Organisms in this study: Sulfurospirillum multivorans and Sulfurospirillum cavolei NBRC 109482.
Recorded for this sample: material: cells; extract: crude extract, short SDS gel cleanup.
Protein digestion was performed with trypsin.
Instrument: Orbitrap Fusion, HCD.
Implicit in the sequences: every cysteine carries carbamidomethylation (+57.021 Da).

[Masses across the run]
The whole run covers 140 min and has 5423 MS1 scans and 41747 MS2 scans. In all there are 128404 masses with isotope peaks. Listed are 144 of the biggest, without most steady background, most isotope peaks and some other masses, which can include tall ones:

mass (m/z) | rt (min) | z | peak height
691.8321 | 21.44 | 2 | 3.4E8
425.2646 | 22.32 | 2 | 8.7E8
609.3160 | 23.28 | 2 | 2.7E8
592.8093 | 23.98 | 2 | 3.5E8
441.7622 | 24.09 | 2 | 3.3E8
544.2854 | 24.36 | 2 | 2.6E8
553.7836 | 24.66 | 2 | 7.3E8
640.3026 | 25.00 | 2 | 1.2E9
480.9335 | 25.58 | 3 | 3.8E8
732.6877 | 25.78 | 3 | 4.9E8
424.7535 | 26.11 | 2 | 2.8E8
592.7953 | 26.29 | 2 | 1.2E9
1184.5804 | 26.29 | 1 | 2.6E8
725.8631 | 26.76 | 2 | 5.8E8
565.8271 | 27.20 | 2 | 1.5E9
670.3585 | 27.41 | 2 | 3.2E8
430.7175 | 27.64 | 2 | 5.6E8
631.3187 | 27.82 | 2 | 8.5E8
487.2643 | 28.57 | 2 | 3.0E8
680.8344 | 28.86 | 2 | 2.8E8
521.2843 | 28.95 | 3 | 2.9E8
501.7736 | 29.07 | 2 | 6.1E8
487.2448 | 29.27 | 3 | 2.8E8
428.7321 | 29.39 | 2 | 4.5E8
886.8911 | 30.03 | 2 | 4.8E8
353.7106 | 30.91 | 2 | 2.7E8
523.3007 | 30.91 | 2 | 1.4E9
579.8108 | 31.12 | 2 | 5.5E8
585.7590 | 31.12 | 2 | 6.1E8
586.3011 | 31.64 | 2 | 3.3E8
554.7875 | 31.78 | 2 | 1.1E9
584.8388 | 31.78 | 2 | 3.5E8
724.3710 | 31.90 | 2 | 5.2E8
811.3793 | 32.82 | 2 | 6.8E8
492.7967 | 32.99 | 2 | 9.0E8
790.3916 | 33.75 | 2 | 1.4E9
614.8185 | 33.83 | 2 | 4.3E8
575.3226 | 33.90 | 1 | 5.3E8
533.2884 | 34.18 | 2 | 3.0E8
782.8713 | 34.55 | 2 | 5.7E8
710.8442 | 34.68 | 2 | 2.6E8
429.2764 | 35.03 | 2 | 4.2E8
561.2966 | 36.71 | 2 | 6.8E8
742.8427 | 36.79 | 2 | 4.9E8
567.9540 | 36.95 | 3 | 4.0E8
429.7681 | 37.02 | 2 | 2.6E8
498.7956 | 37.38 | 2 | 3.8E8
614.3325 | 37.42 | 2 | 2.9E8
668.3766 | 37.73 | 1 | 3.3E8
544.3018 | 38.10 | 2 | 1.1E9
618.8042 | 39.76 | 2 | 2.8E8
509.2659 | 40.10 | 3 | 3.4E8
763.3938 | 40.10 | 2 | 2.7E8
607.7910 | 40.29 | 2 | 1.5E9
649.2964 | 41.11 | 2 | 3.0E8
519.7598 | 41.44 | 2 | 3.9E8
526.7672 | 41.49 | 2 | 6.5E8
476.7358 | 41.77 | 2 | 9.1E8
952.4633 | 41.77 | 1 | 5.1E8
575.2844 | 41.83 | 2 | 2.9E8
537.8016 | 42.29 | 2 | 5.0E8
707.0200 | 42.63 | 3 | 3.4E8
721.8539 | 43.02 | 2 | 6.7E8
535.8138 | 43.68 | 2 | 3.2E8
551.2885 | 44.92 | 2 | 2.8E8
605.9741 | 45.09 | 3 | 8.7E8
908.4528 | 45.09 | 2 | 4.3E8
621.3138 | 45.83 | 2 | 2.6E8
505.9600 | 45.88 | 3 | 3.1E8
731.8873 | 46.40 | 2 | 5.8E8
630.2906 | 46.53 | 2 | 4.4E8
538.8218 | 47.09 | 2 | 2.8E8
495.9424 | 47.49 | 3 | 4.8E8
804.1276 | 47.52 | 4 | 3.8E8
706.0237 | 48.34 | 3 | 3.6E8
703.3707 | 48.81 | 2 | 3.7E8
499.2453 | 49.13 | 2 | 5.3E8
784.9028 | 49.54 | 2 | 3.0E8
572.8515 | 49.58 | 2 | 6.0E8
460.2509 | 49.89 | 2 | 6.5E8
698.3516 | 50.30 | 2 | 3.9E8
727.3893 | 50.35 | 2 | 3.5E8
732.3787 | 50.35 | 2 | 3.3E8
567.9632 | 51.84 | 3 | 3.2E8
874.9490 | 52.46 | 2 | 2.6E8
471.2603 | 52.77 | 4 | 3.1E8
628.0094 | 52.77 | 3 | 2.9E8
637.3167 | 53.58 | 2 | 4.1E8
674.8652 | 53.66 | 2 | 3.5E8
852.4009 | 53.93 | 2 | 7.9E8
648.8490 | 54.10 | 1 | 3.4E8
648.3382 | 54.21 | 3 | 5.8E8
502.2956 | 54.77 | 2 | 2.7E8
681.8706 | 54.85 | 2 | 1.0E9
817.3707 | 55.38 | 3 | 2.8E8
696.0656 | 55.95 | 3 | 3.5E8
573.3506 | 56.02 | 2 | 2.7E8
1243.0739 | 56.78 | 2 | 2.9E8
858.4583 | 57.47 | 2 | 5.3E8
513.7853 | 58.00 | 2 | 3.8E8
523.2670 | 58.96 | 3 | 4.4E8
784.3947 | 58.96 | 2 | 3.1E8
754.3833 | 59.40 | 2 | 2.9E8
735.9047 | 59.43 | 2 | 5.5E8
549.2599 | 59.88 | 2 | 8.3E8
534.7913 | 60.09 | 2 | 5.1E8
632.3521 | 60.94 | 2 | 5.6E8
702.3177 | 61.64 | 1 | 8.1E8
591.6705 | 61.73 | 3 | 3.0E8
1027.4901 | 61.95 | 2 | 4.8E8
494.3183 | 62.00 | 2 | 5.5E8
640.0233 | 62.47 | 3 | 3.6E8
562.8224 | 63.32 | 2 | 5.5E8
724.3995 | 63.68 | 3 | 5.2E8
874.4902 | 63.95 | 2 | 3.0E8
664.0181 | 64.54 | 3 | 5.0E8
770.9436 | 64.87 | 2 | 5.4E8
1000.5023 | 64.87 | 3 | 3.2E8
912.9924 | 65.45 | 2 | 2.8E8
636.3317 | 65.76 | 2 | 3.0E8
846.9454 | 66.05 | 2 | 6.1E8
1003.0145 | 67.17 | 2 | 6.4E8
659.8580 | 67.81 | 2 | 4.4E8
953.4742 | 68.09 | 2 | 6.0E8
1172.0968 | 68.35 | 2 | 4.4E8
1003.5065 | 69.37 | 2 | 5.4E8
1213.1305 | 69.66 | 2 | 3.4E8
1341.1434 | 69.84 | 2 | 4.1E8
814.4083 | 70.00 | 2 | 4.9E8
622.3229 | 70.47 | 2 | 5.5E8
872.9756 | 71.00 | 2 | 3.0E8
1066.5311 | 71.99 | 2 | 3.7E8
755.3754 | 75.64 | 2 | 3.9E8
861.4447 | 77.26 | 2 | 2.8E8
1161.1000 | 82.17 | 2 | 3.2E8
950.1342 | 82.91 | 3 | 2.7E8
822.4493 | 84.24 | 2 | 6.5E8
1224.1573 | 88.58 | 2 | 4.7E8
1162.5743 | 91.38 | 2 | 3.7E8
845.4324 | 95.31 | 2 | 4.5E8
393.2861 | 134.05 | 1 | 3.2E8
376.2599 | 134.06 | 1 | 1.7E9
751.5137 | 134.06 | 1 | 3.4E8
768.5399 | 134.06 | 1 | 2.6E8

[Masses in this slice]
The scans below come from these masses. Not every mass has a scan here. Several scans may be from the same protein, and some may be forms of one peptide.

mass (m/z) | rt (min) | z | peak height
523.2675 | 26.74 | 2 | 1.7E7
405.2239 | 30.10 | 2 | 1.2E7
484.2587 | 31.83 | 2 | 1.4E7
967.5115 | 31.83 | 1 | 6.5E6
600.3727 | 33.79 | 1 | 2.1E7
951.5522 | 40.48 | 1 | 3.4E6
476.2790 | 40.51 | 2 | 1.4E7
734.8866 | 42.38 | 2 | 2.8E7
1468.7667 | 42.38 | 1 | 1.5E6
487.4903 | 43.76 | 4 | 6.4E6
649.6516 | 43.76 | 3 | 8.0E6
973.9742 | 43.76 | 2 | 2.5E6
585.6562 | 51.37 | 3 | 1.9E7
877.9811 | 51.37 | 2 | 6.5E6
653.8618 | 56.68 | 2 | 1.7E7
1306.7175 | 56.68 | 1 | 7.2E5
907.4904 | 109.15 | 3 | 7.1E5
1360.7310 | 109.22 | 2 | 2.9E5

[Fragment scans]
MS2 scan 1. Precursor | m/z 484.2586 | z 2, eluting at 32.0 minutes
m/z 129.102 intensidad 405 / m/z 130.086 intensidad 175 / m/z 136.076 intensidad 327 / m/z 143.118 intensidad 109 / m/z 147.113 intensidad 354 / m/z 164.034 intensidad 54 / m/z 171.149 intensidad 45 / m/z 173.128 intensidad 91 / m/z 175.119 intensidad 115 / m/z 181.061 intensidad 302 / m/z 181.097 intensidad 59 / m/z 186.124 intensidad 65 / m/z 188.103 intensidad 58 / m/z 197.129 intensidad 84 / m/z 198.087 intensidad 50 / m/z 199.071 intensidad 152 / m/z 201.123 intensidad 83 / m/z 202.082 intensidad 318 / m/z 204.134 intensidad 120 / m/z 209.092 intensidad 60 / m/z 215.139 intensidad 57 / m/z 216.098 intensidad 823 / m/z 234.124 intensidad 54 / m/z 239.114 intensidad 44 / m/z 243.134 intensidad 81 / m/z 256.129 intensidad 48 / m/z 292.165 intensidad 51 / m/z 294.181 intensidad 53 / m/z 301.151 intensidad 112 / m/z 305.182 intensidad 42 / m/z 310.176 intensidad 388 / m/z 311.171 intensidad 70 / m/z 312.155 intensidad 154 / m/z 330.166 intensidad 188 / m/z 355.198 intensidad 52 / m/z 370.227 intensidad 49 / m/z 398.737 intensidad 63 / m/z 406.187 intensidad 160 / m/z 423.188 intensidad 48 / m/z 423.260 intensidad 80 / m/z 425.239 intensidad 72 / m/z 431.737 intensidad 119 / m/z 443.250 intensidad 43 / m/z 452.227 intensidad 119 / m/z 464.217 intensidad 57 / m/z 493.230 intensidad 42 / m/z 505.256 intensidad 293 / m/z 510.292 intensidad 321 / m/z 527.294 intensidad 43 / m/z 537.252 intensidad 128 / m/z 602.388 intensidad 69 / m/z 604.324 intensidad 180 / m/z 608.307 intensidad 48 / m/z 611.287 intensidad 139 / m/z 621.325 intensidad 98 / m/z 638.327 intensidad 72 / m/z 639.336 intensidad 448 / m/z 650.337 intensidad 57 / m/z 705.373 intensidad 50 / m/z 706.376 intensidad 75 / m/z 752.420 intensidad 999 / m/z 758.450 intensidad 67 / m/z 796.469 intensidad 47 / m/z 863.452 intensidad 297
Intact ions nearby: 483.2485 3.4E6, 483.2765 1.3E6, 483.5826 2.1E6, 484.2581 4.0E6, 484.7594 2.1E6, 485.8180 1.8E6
Assignments:
- y1 +K, 147.11
- y2 +Y, 310.18
- y3 +L, 423.26
- y4 +S, 510.29
- y5 +E, 639.34
- y6 +I, 752.42
- b2 +SQ, 216.10
- y1-18, 129.10
- y1-17, 130.09
- y2-18, 292.17
- y5-18, 621.33
- y7-17, 863.45
- y7-18(2+), 431.74
- b2-18, 198.09
- b2-17, 199.07
- b3-18, 311.17
- b3-17, 312.16
- a2, 188.10
- internal-SL-28, 173.13
- internal-SL, 201.12
- internal-IE-28, 215.14
- internal-IE, 243.13
- internal-IES, 330.17
- internal-IESL, 443.25
- internal-ESLY, 493.23
- imm(Y), 136.08
Peptide: SQIESLYK
Match confidence: confident, 99%
Protein: histidine kinase (SMUL_0766, A0AA86AJT9)

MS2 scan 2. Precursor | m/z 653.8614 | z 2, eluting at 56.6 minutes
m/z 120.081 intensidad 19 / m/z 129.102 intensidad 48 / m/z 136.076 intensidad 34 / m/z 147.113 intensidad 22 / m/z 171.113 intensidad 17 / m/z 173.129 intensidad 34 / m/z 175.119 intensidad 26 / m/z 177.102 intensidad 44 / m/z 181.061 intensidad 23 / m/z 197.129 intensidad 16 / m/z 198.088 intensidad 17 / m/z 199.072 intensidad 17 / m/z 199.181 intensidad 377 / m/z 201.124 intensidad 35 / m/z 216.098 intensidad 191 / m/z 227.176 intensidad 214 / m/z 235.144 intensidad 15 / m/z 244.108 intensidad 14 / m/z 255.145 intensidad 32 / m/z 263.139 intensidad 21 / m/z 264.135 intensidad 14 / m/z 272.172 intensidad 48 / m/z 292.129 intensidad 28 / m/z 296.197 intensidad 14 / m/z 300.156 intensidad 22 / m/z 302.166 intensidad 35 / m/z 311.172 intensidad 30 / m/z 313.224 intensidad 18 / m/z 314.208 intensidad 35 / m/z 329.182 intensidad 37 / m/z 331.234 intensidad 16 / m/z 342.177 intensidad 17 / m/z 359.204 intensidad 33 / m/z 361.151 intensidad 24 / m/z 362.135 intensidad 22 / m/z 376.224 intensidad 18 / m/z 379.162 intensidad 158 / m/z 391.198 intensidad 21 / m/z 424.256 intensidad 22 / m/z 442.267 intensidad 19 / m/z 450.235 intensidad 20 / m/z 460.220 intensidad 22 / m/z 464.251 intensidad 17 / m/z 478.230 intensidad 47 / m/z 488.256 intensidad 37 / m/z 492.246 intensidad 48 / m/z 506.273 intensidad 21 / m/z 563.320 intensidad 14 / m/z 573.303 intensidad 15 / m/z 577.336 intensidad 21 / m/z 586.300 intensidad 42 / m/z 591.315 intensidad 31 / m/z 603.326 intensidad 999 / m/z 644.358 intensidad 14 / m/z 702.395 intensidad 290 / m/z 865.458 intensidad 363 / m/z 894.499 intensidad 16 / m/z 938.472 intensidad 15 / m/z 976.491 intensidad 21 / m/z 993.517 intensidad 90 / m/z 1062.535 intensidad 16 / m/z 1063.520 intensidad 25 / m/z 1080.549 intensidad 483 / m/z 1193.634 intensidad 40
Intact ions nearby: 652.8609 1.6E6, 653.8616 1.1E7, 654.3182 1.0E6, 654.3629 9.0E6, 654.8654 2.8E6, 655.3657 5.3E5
Assignments:
- y1 +R, 175.12
- y2 +P, 272.17
- y3 +S, 359.20
- y4 +F, 506.27
- y5 +P, 603.33
- y5(2+), 302.17
- y6 +V, 702.40
- y7 +Y, 865.46
- y8 +Q, 993.52
- y9 +S, 1080.55
- y10 +L, 1193.63
- b2 +IL, 227.18
- b3 +S, 314.21
- b4 +Q, 442.27
- y2-17, 255.15
- y3-17, 342.18
- y5-17, 586.30
- y8-17, 976.49
- y9-18, 1062.54
- y9-17, 1063.52
- b3-18, 296.20
- b4-18, 424.26
- a2, 199.18
- internal-LS-28, 173.13
- internal-VP, 197.13
- internal-SQ-18, 198.09
- internal-LS, 201.12
- internal-SQ, 216.10
- internal-YV-28, 235.14
- internal-YV, 263.14
- internal-QY-28, 264.14
- internal-QY, 292.13
- internal-LSQ-18, 311.17
- internal-LSQ, 329.18
- internal-SQY-18, 361.15
- internal-SQY, 379.16
- internal-QYV, 391.20
- internal-SQYV, 478.23
- internal-LSQY, 492.25
- imm(F), 120.08
- imm(Y), 136.08
Peptide: ILSQYVPFSPR
Match confidence: confident, 99%
Protein: histidine kinase (SMUL_0766, A0AA86AJT9)

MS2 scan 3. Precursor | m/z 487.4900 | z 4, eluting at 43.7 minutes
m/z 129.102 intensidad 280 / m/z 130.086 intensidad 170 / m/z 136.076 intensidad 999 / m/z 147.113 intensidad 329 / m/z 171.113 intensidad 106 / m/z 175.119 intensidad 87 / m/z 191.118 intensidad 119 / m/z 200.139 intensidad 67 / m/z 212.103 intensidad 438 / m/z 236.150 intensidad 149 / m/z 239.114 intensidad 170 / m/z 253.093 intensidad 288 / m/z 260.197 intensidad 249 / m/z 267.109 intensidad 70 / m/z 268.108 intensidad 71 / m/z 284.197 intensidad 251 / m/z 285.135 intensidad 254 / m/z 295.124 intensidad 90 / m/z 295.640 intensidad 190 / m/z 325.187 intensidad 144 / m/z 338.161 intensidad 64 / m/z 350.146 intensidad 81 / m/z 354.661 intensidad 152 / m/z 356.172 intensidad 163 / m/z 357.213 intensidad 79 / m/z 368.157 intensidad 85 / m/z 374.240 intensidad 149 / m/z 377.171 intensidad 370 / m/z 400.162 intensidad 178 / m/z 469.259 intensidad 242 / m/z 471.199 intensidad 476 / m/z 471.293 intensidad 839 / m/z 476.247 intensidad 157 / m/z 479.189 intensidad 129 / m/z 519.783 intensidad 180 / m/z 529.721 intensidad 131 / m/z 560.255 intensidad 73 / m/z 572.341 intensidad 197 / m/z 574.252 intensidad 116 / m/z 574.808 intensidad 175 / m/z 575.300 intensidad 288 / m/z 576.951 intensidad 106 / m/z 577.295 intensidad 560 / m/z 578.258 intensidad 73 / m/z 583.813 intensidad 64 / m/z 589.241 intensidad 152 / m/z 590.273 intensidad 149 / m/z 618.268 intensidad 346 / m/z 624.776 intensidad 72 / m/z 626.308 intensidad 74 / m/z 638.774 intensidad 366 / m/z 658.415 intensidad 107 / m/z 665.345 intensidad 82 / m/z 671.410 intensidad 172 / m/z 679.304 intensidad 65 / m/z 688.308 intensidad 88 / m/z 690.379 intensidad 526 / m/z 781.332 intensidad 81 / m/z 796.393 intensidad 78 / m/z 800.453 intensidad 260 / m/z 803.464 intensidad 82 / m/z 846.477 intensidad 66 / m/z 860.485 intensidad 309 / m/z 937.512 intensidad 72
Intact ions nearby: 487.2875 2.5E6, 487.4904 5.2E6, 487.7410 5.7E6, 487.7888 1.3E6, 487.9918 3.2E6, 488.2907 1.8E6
Assignments:
- y1 +K, 147.11
- y2 +I, 260.20
- y3 +N, 374.24
- y4 +P, 471.29
- y4(2+), 236.15
- y5 +T, 572.34
- y6 +V, 671.41
- y7 +E, 800.45
- y8 +H, 937.51
- y8(2+), 469.26
- y9(2+) +T, 519.78
- y10(2+) +Q, 583.81
- y11(2+) +Y, 665.35
- y13(2+) +DF, 796.39
- y14(3+) +H, 576.95
- b3 +AFH, 356.17
- b4 +D, 471.20
- b5 +F, 618.27
- b6 +Y, 781.33
- b9(2+) +QTH, 574.25
- b10(2+) +E, 638.77
- b11(2+) +V, 688.31
- y1-18, 129.10
- y1-17, 130.09
- y3-17, 357.21
- y10-18(2+), 574.81
- y10-17(2+), 575.30
- b3-18, 338.16
- b11-18(2+), 679.30
- a2, 191.12
- a5, 590.27
- internal-PN, 212.10
- internal-TH, 239.11
- internal-HD, 253.09
- internal-HE, 267.11
- internal-FH, 285.14
- internal-PNI, 325.19
- internal-THE-18, 350.15
- internal-THE, 368.16
- internal-FHD, 400.16
- imm(Y), 136.08
Peptide: AFHDFYQTHEVTPNIK
Match confidence: confident, 99%
Protein: histidine kinase (SMUL_0766, A0AA86AJT9)
Another precursor seems to contribute: IGILTVSDR, 2+, precursor 487.29. Ions: b2 171.11, y1 175.12, b3 284.20, y4 476.25, y5 577.30, y6 690.38, y7 803.46, y8 860.49

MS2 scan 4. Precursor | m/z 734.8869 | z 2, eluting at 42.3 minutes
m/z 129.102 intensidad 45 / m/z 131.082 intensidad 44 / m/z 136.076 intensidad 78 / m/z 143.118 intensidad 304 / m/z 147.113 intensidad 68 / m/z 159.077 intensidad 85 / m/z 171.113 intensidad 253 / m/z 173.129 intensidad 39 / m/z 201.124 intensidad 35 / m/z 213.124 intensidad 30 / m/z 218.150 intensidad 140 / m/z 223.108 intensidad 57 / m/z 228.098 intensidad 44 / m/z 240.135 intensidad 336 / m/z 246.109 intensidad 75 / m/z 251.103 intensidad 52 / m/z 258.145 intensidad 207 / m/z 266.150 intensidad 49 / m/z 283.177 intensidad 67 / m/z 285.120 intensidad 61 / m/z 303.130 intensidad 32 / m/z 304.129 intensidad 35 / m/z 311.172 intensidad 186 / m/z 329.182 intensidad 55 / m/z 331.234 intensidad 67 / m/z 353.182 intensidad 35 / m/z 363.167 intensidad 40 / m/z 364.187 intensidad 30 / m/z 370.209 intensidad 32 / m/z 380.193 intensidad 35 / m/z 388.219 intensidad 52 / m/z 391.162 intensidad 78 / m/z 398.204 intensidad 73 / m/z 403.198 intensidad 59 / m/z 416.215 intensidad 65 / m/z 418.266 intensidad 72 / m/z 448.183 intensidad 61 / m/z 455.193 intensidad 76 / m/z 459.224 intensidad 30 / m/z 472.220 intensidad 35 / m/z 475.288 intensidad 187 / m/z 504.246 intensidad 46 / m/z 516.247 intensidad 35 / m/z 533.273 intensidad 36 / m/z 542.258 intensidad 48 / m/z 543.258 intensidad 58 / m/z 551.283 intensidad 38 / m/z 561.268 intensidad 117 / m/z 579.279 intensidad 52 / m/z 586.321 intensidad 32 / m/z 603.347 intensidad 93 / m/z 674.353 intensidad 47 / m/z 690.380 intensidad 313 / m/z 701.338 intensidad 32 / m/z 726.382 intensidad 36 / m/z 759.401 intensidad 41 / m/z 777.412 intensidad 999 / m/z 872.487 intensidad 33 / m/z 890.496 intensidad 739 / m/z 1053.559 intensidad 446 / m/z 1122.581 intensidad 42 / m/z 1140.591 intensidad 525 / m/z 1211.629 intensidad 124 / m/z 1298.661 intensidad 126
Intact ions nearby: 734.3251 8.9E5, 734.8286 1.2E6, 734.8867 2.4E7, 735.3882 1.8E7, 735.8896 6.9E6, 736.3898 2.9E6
Assignments:
- y1 +K, 147.11
- y2 +A, 218.15
- y3 +I, 331.23
- y4 +S, 418.27
- y5 +G, 475.29
- y6 +Q, 603.35
- y7 +S, 690.38
- y8 +S, 777.41
- y9 +L, 890.50
- y10 +Y, 1053.56
- y11 +S, 1140.59
- y12 +A, 1211.63
- y13 +S, 1298.66
- b2 +GL, 171.11
- b3 +S, 258.15
- b4 +A, 329.18
- b5 +S, 416.22
- b6 +Y, 579.28
- y1-18, 129.10
- y2-17, 201.12
- y6-17, 586.32
- y8-18, 759.40
- y9-18, 872.49
- y11-18, 1122.58
- b3-18, 240.14
- b4-18, 311.17
- b5-18, 398.20
- b6-18, 561.27
- b7-18, 674.35
- a2, 143.12
- a5, 388.22
- a6, 551.28
- internal-SA-28, 131.08
- internal-SA, 159.08
- internal-SY-28, 223.11
- internal-SAS-18, 228.10
- internal-SAS, 246.11
- internal-SY, 251.10
- internal-SSQ-18, 285.12
- internal-SSQ, 303.13
- internal-SYL, 364.19
- imm(Y), 136.08
Peptide: GLSASYLSSQGSIAK
Match confidence: confident, 99%
Protein: histidine kinase (SMUL_0766, A0AA86AJT9)

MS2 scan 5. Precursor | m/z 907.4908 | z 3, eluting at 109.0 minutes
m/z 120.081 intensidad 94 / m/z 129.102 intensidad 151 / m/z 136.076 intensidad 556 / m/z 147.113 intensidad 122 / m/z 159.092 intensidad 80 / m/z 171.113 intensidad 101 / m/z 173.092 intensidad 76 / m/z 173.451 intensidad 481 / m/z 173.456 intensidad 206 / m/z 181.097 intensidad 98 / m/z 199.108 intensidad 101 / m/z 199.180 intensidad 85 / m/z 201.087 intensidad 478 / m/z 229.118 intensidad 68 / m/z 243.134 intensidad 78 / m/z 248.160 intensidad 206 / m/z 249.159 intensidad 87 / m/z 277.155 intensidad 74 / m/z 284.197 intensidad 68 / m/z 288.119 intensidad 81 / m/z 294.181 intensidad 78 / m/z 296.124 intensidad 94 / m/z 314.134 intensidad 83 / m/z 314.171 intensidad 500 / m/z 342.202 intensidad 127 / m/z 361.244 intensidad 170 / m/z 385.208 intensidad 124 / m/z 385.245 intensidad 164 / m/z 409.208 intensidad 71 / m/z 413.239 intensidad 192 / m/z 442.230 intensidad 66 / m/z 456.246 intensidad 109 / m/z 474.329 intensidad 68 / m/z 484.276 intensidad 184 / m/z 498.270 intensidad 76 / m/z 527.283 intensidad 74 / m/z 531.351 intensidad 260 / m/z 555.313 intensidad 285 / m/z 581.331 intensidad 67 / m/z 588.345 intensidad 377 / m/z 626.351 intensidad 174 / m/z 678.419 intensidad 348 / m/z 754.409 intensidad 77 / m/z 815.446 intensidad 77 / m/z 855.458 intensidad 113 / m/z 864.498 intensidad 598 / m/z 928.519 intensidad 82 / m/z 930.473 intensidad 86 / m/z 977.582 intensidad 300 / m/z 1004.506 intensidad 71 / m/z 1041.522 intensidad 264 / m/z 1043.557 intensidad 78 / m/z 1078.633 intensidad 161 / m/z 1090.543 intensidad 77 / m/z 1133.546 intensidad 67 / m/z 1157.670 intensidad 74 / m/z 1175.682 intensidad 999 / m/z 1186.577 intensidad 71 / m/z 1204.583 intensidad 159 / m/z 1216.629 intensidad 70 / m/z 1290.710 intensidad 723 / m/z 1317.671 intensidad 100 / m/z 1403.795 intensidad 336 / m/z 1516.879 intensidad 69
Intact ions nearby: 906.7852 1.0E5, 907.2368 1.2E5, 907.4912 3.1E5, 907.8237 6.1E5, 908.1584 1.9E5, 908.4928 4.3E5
Assignments:
- y1 +K, 147.11
- y2 +T, 248.16
- y3 +L, 361.24
- y4 +L, 474.33
- y5 +G, 531.35
- y6 +F, 678.42
- y7 +W, 864.50
- y8 +L, 977.58
- y9 +T, 1078.63
- y10 +P, 1175.68
- y10(2+), 588.35
- y11 +D, 1290.71
- y12 +I, 1403.80
- y13 +L, 1516.88
- b2 +AE, 201.09
- b3 +L, 314.17
- b4 +V, 413.24
- b5 +A, 484.28
- b6 +A, 555.31
- b7 +A, 626.35
- b8 +Q, 754.41
- b9 +T, 855.46
- b11 +GE, 1041.52
- b12 +Y, 1204.58
- b13 +L, 1317.67
- y1-18, 129.10
- y10-18, 1157.67
- b12-18, 1186.58
- a2, 173.09
- a4, 385.25
- internal-VA, 171.11
- internal-PT-18, 181.10
- internal-PT, 199.11
- internal-ID, 229.12
- internal-EL, 243.13
- internal-YL-28, 249.16
- internal-YL, 277.16
- internal-LVA, 284.20
- internal-TGE, 288.12
- internal-DPT-18, 296.12
- internal-DPT, 314.13
- internal-ELV, 342.20
- internal-PTLW, 498.27
- imm(F), 120.08
- imm(Y), 136.08
- imm(W), 159.09
Peptide: AELVAAAQTGEYLIDPTLWFGLLTK
Match confidence: confident, 99%
Protein: histidine kinase (SMUL_0766, A0AA86AJT9)

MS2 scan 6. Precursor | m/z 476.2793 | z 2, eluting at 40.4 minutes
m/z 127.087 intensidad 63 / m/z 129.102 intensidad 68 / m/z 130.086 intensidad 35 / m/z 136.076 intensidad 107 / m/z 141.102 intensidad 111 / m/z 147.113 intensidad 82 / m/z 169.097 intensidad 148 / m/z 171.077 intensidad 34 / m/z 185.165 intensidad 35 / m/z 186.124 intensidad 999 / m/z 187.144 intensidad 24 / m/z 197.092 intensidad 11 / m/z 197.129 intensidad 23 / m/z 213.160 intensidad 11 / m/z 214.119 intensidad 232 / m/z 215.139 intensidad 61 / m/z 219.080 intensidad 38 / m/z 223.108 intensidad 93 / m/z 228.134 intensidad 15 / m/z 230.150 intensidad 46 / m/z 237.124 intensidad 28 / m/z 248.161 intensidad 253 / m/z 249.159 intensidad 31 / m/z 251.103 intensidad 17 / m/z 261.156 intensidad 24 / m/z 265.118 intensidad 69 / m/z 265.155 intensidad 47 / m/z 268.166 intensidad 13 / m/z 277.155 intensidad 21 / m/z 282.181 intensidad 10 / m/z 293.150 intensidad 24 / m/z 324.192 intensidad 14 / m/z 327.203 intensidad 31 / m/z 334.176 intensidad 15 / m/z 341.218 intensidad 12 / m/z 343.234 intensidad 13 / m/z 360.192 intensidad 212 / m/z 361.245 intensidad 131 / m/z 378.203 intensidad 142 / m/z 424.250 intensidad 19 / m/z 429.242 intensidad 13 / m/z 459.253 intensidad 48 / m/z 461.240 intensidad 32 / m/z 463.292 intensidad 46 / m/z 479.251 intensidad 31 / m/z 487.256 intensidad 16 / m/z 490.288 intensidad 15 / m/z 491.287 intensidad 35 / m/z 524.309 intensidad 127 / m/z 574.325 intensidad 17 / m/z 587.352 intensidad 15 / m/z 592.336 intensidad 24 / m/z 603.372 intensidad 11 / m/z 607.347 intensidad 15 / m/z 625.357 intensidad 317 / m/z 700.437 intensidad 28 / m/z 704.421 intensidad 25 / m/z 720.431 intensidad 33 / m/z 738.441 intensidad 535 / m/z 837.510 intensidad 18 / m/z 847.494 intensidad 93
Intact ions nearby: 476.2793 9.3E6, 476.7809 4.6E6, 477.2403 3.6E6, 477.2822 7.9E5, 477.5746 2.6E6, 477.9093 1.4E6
Assignments:
- y1 +K, 147.11
- y2 +T, 248.16
- y3 +I, 361.25
- y4 +Y, 524.31
- y5 +T, 625.36
- y6 +I, 738.44
- y7 +V, 837.51
- b2 +NV, 214.12
- b3 +I, 327.20
- y1-18, 129.10
- y1-17, 130.09
- y2-18, 230.15
- y3-18, 343.23
- y5-18, 607.35
- y6-18, 720.43
- b2-17, 197.09
- a2, 186.12
- internal-VI-28, 185.17
- internal-IT-28, 187.14
- internal-IT-18, 197.13
- internal-VI, 213.16
- internal-IT, 215.14
- internal-TY-28, 237.12
- internal-YI-28, 249.16
- internal-TY, 265.12
- internal-YI, 277.16
- internal-ITY-18, 360.19
- internal-ITY, 378.20
- internal-TYIT, 479.25
- internal-ITYI, 491.29
- imm(Y), 136.08
Peptide: NVITYITK
Match confidence: confident, 99%
Protein: histidine kinase (SMUL_0766, A0AA86AJT9)

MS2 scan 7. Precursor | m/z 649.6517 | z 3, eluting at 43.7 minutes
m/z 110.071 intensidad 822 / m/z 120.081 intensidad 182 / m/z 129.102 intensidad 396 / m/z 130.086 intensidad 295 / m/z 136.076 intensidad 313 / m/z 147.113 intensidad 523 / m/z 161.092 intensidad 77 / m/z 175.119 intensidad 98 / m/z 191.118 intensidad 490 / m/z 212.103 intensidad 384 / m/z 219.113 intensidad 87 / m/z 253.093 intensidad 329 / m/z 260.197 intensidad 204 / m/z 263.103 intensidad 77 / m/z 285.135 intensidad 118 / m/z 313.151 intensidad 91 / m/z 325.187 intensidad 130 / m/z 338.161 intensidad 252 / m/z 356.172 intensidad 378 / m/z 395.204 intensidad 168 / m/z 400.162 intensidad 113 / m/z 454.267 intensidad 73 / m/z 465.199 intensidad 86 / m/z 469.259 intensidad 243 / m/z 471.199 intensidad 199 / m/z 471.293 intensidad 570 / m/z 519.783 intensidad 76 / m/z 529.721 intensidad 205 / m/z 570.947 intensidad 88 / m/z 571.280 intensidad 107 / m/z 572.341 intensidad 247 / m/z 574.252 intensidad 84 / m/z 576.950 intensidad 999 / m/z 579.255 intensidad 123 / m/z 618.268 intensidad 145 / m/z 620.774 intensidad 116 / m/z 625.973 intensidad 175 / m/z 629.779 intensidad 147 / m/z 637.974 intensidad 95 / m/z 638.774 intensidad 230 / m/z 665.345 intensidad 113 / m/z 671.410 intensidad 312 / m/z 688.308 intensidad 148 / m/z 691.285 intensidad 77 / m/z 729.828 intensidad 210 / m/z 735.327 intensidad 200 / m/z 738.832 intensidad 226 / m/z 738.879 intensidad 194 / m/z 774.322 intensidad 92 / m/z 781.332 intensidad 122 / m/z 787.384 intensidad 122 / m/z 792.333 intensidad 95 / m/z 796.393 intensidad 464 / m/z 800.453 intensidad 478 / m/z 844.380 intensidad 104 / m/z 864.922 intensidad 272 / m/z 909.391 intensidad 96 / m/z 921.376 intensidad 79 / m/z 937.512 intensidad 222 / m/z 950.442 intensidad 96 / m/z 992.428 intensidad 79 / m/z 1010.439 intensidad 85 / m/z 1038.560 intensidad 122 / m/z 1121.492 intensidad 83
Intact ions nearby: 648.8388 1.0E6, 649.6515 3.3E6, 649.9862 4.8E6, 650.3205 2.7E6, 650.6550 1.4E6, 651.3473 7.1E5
Same neutral mass as scan 3, in a different charge state and at about the same time. Recurring here: scan 3's y6, y7, y8, y8(2+), y9(2+), y11(2+), y13(2+) and y14(3+).
Assignments:
- y1 +K, 147.11
- y2 +I, 260.20
- y4 +PN, 471.29
- y5 +T, 572.34
- y6 +V, 671.41
- y7 +E, 800.45
- y8 +H, 937.51
- y8(2+), 469.26
- y9 +T, 1038.56
- y9(2+), 519.78
- y11(2+) +YQ, 665.35
- y12(2+) +F, 738.88
- y13(2+) +D, 796.39
- y14(2+) +H, 864.92
- y14(3+), 576.95
- y15(3+) +F, 625.97
- b2 +AF, 219.11
- b3 +H, 356.17
- b4 +D, 471.20
- b5 +F, 618.27
- b6 +Y, 781.33
- b7 +Q, 909.39
- b8 +T, 1010.44
- b9(2+) +H, 574.25
- b10(2+) +E, 638.77
- b11(2+) +V, 688.31
- b12(2+) +T, 738.83
- b14(2+) +PN, 844.38
- y1-18, 129.10
- y1-17, 130.09
- y4-17, 454.27
- y13-18(2+), 787.38
- b3-18, 338.16
- b8-18, 992.43
- b12-18(2+), 729.83
- a2, 191.12
- internal-PN, 212.10
- internal-HD, 253.09
- internal-DF, 263.10
- internal-FH, 285.14
- internal-TPN, 313.15
- internal-PNI, 325.19
- internal-FHD, 400.16
- imm(H), 110.07
- imm(F), 120.08
- imm(Y), 136.08
Peptide: AFHDFYQTHEVTPNIK
Match confidence: confident, 99%
Protein: histidine kinase (SMUL_0766, A0AA86AJT9)

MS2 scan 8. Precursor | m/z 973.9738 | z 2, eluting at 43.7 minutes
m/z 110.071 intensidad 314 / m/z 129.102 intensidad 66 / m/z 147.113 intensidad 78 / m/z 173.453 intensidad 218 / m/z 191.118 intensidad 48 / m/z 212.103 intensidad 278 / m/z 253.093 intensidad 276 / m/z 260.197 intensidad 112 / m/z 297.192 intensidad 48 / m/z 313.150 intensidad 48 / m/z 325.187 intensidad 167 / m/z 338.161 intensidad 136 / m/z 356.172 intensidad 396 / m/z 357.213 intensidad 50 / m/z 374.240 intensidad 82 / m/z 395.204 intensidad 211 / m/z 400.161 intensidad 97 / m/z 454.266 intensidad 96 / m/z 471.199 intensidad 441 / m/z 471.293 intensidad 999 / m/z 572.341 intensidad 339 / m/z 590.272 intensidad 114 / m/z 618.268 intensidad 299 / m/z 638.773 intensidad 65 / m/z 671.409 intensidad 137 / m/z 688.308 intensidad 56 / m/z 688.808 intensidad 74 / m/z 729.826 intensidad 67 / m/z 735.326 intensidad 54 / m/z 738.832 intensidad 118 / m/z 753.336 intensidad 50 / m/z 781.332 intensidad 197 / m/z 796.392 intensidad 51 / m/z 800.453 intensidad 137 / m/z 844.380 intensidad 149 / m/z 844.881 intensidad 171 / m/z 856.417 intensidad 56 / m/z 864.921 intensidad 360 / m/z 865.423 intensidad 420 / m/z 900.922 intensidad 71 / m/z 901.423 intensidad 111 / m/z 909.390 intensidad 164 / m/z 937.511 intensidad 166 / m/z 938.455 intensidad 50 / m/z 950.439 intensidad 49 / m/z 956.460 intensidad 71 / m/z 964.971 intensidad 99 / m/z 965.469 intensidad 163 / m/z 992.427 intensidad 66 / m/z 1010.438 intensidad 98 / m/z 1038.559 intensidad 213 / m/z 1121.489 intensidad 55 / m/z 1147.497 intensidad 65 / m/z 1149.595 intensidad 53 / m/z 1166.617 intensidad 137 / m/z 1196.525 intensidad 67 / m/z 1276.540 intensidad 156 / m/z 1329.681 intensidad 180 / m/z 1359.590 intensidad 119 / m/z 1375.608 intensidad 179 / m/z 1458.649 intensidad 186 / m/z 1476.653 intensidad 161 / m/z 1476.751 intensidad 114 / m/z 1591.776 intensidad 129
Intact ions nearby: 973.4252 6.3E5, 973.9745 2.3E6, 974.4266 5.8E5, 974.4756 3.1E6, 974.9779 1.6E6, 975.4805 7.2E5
Same neutral mass as scan 7, at another charge and at about the same time. Shared peaks include that scan's y4, y5, y6, y7, y8, y9, y13(2+) and y14(2+).
Assignments:
- y1 +K, 147.11
- y2 +I, 260.20
- y3 +N, 374.24
- y4 +P, 471.29
- y5 +T, 572.34
- y6 +V, 671.41
- y7 +E, 800.45
- y8 +H, 937.51
- y9 +T, 1038.56
- y10 +Q, 1166.62
- y11 +Y, 1329.68
- y12 +F, 1476.75
- y13 +D, 1591.78
- y13(2+), 796.39
- y14(2+) +H, 864.92
- y15(2+) +F, 938.46
- b3 +AFH, 356.17
- b4 +D, 471.20
- b5 +F, 618.27
- b6 +Y, 781.33
- b7 +Q, 909.39
- b8 +T, 1010.44
- b9 +H, 1147.50
- b10 +E, 1276.54
- b10(2+), 638.77
- b11 +V, 1375.61
- b11(2+), 688.31
- b12 +T, 1476.65
- b12(2+), 738.83
- b14(2+) +PN, 844.38
- b15(2+) +I, 900.92
- y1-18, 129.10
- y3-17, 357.21
- y4-17, 454.27
- y10-17, 1149.60
- b3-18, 338.16
- b8-18, 992.43
- b12-18, 1458.65
- b12-18(2+), 729.83
- a2, 191.12
- a5, 590.27
- a6, 753.34
- precursor-18(2+), 964.97
- precursor-17(2+), 965.47
- internal-PN, 212.10
- internal-HD, 253.09
- internal-TPN, 313.15
- internal-PNI, 325.19
- internal-FHD, 400.16
- imm(H), 110.07
- b11(2+) iso1, 688.81
- b14(2+) iso1, 844.88
- y14(2+) iso1, 865.42
- b15(2+) iso1, 901.42
Peptide: AFHDFYQTHEVTPNIK
Match confidence: confident, 99%
Protein: histidine kinase (SMUL_0766, A0AA86AJT9)

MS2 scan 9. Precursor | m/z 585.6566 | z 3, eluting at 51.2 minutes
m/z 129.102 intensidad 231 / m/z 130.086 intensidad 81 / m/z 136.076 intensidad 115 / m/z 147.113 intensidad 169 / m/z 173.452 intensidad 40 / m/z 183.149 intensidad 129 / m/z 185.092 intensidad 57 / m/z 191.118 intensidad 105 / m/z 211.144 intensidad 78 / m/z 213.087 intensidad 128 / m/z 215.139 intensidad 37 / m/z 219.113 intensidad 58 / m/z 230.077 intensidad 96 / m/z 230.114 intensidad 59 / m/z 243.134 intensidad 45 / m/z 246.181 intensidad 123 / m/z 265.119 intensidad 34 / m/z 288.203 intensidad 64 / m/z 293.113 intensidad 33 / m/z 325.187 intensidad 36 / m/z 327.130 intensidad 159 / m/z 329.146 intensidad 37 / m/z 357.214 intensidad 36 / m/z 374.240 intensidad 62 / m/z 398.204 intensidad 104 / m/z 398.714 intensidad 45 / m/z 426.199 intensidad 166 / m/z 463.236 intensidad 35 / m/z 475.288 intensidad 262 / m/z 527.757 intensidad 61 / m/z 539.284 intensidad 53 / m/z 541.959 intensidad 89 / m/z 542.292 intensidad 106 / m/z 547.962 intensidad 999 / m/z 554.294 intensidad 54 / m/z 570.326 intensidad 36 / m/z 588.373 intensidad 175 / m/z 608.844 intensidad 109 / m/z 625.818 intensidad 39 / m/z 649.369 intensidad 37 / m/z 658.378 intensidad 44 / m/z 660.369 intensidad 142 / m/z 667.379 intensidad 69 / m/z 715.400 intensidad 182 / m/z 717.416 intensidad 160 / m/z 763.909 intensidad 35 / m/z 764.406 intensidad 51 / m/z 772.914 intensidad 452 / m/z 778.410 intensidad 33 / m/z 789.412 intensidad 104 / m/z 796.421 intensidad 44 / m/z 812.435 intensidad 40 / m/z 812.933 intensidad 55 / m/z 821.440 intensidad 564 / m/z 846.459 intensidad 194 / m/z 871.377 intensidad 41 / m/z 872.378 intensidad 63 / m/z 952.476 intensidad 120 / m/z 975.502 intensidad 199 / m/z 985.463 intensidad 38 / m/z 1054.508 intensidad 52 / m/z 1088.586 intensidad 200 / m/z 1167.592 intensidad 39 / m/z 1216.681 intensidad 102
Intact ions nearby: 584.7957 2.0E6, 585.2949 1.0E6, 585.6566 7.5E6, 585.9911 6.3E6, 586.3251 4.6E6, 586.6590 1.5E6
Assignments:
- y1 +K, 147.11
- y2 +V, 246.18
- y3 +Q, 374.24
- y4 +T, 475.29
- y5 +I, 588.37
- y6 +E, 717.42
- y7 +E, 846.46
- y8 +E, 975.50
- y9 +L, 1088.59
- y10 +K, 1216.68
- y10(2+), 608.84
- y11(2+) +V, 658.38
- y12(2+) +N, 715.40
- y13(2+) +D, 772.91
- y14(2+) +P, 821.44
- y14(3+), 547.96
- b2 +LP, 211.14
- b5 +DNV, 539.28
- b6 +K, 667.38
- b10, 1167.59
- y1-18, 129.10
- y1-17, 130.09
- y3-17, 357.21
- y13-18(2+), 763.91
- y13-17(2+), 764.41
- y14-18(2+), 812.44
- y14-17(2+), 812.93
- b6-18, 649.37
- b6-18(2+), 325.19
- b14-17(2+), 796.42
- a2, 183.15
- internal-PD-28, 185.09
- internal-PD, 213.09
- internal-IT, 215.14
- internal-DN, 230.08
- internal-TQ, 230.11
- internal-LE, 243.13
- internal-PDN, 327.13
- internal-DNV, 329.15
- internal-PDNV, 426.20
- internal-PDNVK, 554.29
Peptide: LPDNVKLEEEITQVK
Match confidence: confident, 99%
Protein: histidine kinase (SMUL_0766, A0AA86AJT9)

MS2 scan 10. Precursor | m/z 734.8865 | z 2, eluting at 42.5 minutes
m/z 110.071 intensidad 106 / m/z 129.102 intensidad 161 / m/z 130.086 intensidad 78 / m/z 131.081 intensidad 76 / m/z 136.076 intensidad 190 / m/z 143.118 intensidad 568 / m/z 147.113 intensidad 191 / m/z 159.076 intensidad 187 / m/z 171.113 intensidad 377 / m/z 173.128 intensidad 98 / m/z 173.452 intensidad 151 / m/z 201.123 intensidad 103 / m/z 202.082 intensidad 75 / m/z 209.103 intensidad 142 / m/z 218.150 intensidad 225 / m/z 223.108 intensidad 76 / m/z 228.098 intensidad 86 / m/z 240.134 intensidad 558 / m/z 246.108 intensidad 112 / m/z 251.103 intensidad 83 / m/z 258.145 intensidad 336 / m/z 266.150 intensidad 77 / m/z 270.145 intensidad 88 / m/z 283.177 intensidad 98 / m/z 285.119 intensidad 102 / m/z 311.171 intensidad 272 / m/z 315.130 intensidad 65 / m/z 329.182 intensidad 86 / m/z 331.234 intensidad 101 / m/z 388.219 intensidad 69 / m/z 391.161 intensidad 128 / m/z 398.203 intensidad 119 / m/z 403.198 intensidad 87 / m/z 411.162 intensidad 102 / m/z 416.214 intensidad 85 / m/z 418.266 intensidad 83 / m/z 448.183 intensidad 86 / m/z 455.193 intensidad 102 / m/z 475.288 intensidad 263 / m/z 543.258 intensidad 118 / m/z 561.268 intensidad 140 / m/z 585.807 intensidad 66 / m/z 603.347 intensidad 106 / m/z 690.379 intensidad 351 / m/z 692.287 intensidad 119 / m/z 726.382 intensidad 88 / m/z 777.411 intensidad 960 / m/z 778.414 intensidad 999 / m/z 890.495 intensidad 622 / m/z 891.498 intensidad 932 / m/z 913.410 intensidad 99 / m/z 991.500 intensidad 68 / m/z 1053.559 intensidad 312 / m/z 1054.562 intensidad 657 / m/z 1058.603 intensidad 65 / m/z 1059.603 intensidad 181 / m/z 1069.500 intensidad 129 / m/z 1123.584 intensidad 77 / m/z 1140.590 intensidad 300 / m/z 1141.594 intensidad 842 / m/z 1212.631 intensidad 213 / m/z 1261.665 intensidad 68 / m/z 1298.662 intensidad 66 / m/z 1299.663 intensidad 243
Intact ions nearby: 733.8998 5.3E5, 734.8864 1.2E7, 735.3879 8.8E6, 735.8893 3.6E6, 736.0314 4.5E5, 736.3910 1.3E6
The same precursor as scan 4 and at about the same time. The peaks in common include that scan's y5, y6, y7, y8, y9, y10, y11 and y13.
Assignments:
- y1 +K, 147.11
- y2 +A, 218.15
- y3 +I, 331.23
- y4 +S, 418.27
- y5 +G, 475.29
- y6 +Q, 603.35
- y7 +S, 690.38
- y8 +S, 777.41
- y9 +L, 890.50
- y10 +Y, 1053.56
- y11 +S, 1140.59
- y13 +SA, 1298.66
- b2 +GL, 171.11
- b3 +S, 258.15
- b4 +A, 329.18
- b5 +S, 416.21
- y1-18, 129.10
- y1-17, 130.09
- y2-17, 201.12
- b3-18, 240.13
- b4-18, 311.17
- b5-18, 398.20
- b6-18, 561.27
- a2, 143.12
- a5, 388.22
- internal-SA-28, 131.08
- internal-SA, 159.08
- internal-SY-28, 223.11
- internal-SAS-18, 228.10
- internal-SAS, 246.11
- internal-SY, 251.10
- imm(Y), 136.08
Peptide: GLSASYLSSQGSIAK
Match confidence: confident, 99%
Protein: histidine kinase (SMUL_0766, A0AA86AJT9)

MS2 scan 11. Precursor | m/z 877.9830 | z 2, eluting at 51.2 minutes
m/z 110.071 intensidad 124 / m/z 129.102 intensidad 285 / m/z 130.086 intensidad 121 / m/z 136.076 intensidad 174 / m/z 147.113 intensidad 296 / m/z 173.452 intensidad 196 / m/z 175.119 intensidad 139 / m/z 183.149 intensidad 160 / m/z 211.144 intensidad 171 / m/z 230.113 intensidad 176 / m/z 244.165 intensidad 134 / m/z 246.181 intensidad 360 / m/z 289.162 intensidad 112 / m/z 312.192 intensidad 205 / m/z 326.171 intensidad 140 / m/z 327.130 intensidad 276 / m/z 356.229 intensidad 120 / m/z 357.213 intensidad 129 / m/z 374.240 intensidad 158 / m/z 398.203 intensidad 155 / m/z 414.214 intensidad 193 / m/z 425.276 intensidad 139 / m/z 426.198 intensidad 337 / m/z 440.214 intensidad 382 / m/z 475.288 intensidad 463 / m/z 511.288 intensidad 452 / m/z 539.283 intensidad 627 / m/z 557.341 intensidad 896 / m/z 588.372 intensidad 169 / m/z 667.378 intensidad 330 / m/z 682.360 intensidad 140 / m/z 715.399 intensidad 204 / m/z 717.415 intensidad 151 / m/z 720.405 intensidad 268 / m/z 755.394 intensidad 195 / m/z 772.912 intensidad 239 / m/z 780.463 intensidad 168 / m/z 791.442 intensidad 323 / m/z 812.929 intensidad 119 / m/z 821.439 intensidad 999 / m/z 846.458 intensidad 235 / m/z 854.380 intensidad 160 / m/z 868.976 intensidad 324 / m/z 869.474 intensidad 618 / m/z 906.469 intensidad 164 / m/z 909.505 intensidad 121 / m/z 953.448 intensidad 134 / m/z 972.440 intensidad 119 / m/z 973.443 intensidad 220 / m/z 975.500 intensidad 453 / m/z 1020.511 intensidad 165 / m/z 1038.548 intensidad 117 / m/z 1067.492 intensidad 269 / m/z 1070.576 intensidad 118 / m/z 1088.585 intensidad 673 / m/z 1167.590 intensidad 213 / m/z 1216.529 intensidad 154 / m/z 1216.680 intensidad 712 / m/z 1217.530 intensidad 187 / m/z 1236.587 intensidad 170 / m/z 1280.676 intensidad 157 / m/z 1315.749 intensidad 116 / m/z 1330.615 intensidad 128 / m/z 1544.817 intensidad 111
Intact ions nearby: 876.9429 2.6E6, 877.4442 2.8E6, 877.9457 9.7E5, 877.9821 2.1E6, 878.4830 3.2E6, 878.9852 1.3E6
Same neutral mass as scan 9, in a different charge state and at about the same time. Shared peaks include that scan's y6, y7, y8, y9, y10, y12(2+), y13(2+) and y14(2+).
Assignments:
- y1 +K, 147.11
- y2 +V, 246.18
- y3 +Q, 374.24
- y4 +T, 475.29
- y5 +I, 588.37
- y6 +E, 717.42
- y7 +E, 846.46
- y8 +E, 975.50
- y9 +L, 1088.59
- y10 +K, 1216.68
- y11 +V, 1315.75
- y12(2+) +N, 715.40
- y13 +D, 1544.82
- y13(2+), 772.91
- y14(2+) +P, 821.44
- b2 +LP, 211.14
- b3 +D, 326.17
- b4 +N, 440.21
- b5 +V, 539.28
- b6 +K, 667.38
- b7 +L, 780.46
- b8 +E, 909.51
- b9 +E, 1038.55
- b10 +E, 1167.59
- b11 +I, 1280.68
- b13(2+) +TQ, 755.39
- y1-18, 129.10
- y1-17, 130.09
- y3-18, 356.23
- y3-17, 357.21
- y9-18, 1070.58
- y14-17(2+), 812.93
- b12-18(2+), 682.36
- a2, 183.15
- a5, 511.29
- precursor-18(2+), 868.98
- precursor-17(2+), 869.47
- internal-TQ, 230.11
- internal-PDN, 327.13
- internal-PDNV, 426.20
Peptide: LPDNVKLEEEITQVK
Match confidence: confident, 99%
Protein: histidine kinase (SMUL_0766, A0AA86AJT9)

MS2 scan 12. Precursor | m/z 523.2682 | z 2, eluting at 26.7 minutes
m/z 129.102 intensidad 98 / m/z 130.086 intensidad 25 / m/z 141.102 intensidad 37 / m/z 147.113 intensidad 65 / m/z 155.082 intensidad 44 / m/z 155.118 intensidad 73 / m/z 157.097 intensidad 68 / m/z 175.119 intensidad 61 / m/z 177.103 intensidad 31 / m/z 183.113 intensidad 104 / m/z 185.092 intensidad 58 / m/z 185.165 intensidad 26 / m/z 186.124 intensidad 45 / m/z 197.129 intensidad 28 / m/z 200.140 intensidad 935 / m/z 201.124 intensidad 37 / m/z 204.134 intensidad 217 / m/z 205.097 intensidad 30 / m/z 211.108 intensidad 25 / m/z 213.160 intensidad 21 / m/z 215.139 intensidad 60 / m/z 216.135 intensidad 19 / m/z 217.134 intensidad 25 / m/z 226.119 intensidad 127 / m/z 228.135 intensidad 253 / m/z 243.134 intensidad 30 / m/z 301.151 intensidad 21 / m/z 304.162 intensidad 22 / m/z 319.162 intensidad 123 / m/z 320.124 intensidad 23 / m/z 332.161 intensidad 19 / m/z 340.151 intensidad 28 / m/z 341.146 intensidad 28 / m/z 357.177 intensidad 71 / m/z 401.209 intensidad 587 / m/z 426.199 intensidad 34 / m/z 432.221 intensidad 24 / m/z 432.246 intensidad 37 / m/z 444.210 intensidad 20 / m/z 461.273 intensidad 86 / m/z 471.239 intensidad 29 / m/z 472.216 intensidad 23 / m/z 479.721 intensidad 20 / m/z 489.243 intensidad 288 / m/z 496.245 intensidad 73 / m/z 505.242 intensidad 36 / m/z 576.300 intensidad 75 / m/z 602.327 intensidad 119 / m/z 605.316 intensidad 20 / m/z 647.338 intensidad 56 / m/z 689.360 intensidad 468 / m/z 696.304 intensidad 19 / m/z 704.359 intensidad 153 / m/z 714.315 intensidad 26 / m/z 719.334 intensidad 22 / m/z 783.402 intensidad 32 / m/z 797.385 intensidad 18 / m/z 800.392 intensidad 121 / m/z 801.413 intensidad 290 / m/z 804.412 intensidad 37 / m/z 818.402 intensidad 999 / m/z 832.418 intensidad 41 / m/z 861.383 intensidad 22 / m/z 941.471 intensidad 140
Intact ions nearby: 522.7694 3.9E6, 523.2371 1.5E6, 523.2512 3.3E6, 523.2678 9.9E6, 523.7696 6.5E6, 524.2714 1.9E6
Assignments:
- y1 +R, 175.12
- y2 +E, 304.16
- y3 +Q, 432.22
- y4 +G, 489.24
- y5 +L, 602.33
- y6 +S, 689.36
- y7 +E, 818.40
- b2 +NI, 228.14
- b3 +E, 357.18
- b4 +S, 444.21
- y4-17, 472.22
- y7-18, 800.39
- b2-17, 211.11
- b3-17, 340.15
- b4-18, 426.20
- a2, 200.14
- internal-SL-18, 183.11
- internal-SL, 201.12
- internal-IE-28, 215.14
- internal-IE, 243.13
Peptide: NIESLGQER
Match confidence: confident, 99%
Protein: histidine kinase (SMUL_0766, A0AA86AJT9)

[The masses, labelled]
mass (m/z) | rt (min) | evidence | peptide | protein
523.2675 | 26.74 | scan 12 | NIESLGQER | histidine kinase (A0AA86AJT9)
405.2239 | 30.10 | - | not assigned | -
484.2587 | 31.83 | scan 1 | SQIESLYK | histidine kinase (A0AA86AJT9)
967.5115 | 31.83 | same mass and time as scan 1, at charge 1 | SQIESLYK | histidine kinase (A0AA86AJT9)
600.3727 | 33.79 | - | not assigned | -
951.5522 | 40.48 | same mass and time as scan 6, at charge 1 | NVITYITK | histidine kinase (A0AA86AJT9)
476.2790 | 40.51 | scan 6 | NVITYITK | histidine kinase (A0AA86AJT9)
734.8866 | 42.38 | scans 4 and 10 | GLSASYLSSQGSIAK | histidine kinase (A0AA86AJT9)
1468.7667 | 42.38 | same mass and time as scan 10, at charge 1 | GLSASYLSSQGSIAK | histidine kinase (A0AA86AJT9)
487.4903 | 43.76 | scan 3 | AFHDFYQTHEVTPNIK | histidine kinase (A0AA86AJT9)
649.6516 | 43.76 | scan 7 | AFHDFYQTHEVTPNIK | histidine kinase (A0AA86AJT9)
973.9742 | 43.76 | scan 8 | AFHDFYQTHEVTPNIK | histidine kinase (A0AA86AJT9)
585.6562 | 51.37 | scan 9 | LPDNVKLEEEITQVK | histidine kinase (A0AA86AJT9)
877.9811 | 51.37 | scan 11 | LPDNVKLEEEITQVK | histidine kinase (A0AA86AJT9)
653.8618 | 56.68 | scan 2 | ILSQYVPFSPR | histidine kinase (A0AA86AJT9)
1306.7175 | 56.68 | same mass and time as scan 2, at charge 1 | ILSQYVPFSPR | histidine kinase (A0AA86AJT9)
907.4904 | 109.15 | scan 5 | AELVAAAQTGEYLIDPTLWFGLLTK | histidine kinase (A0AA86AJT9)
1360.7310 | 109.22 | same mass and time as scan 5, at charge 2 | AELVAAAQTGEYLIDPTLWFGLLTK | histidine kinase (A0AA86AJT9)

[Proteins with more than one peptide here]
- Scans 1, 2, 3, 4, 5, 6, 7, 8, 9, 10, 11 and 12: 8 peptides of histidine kinase (SMUL_0766, A0AA86AJT9). These scans cover residues 63-77, 93-116, 175-183, 189-199 and 226-273 of its 1066 residues.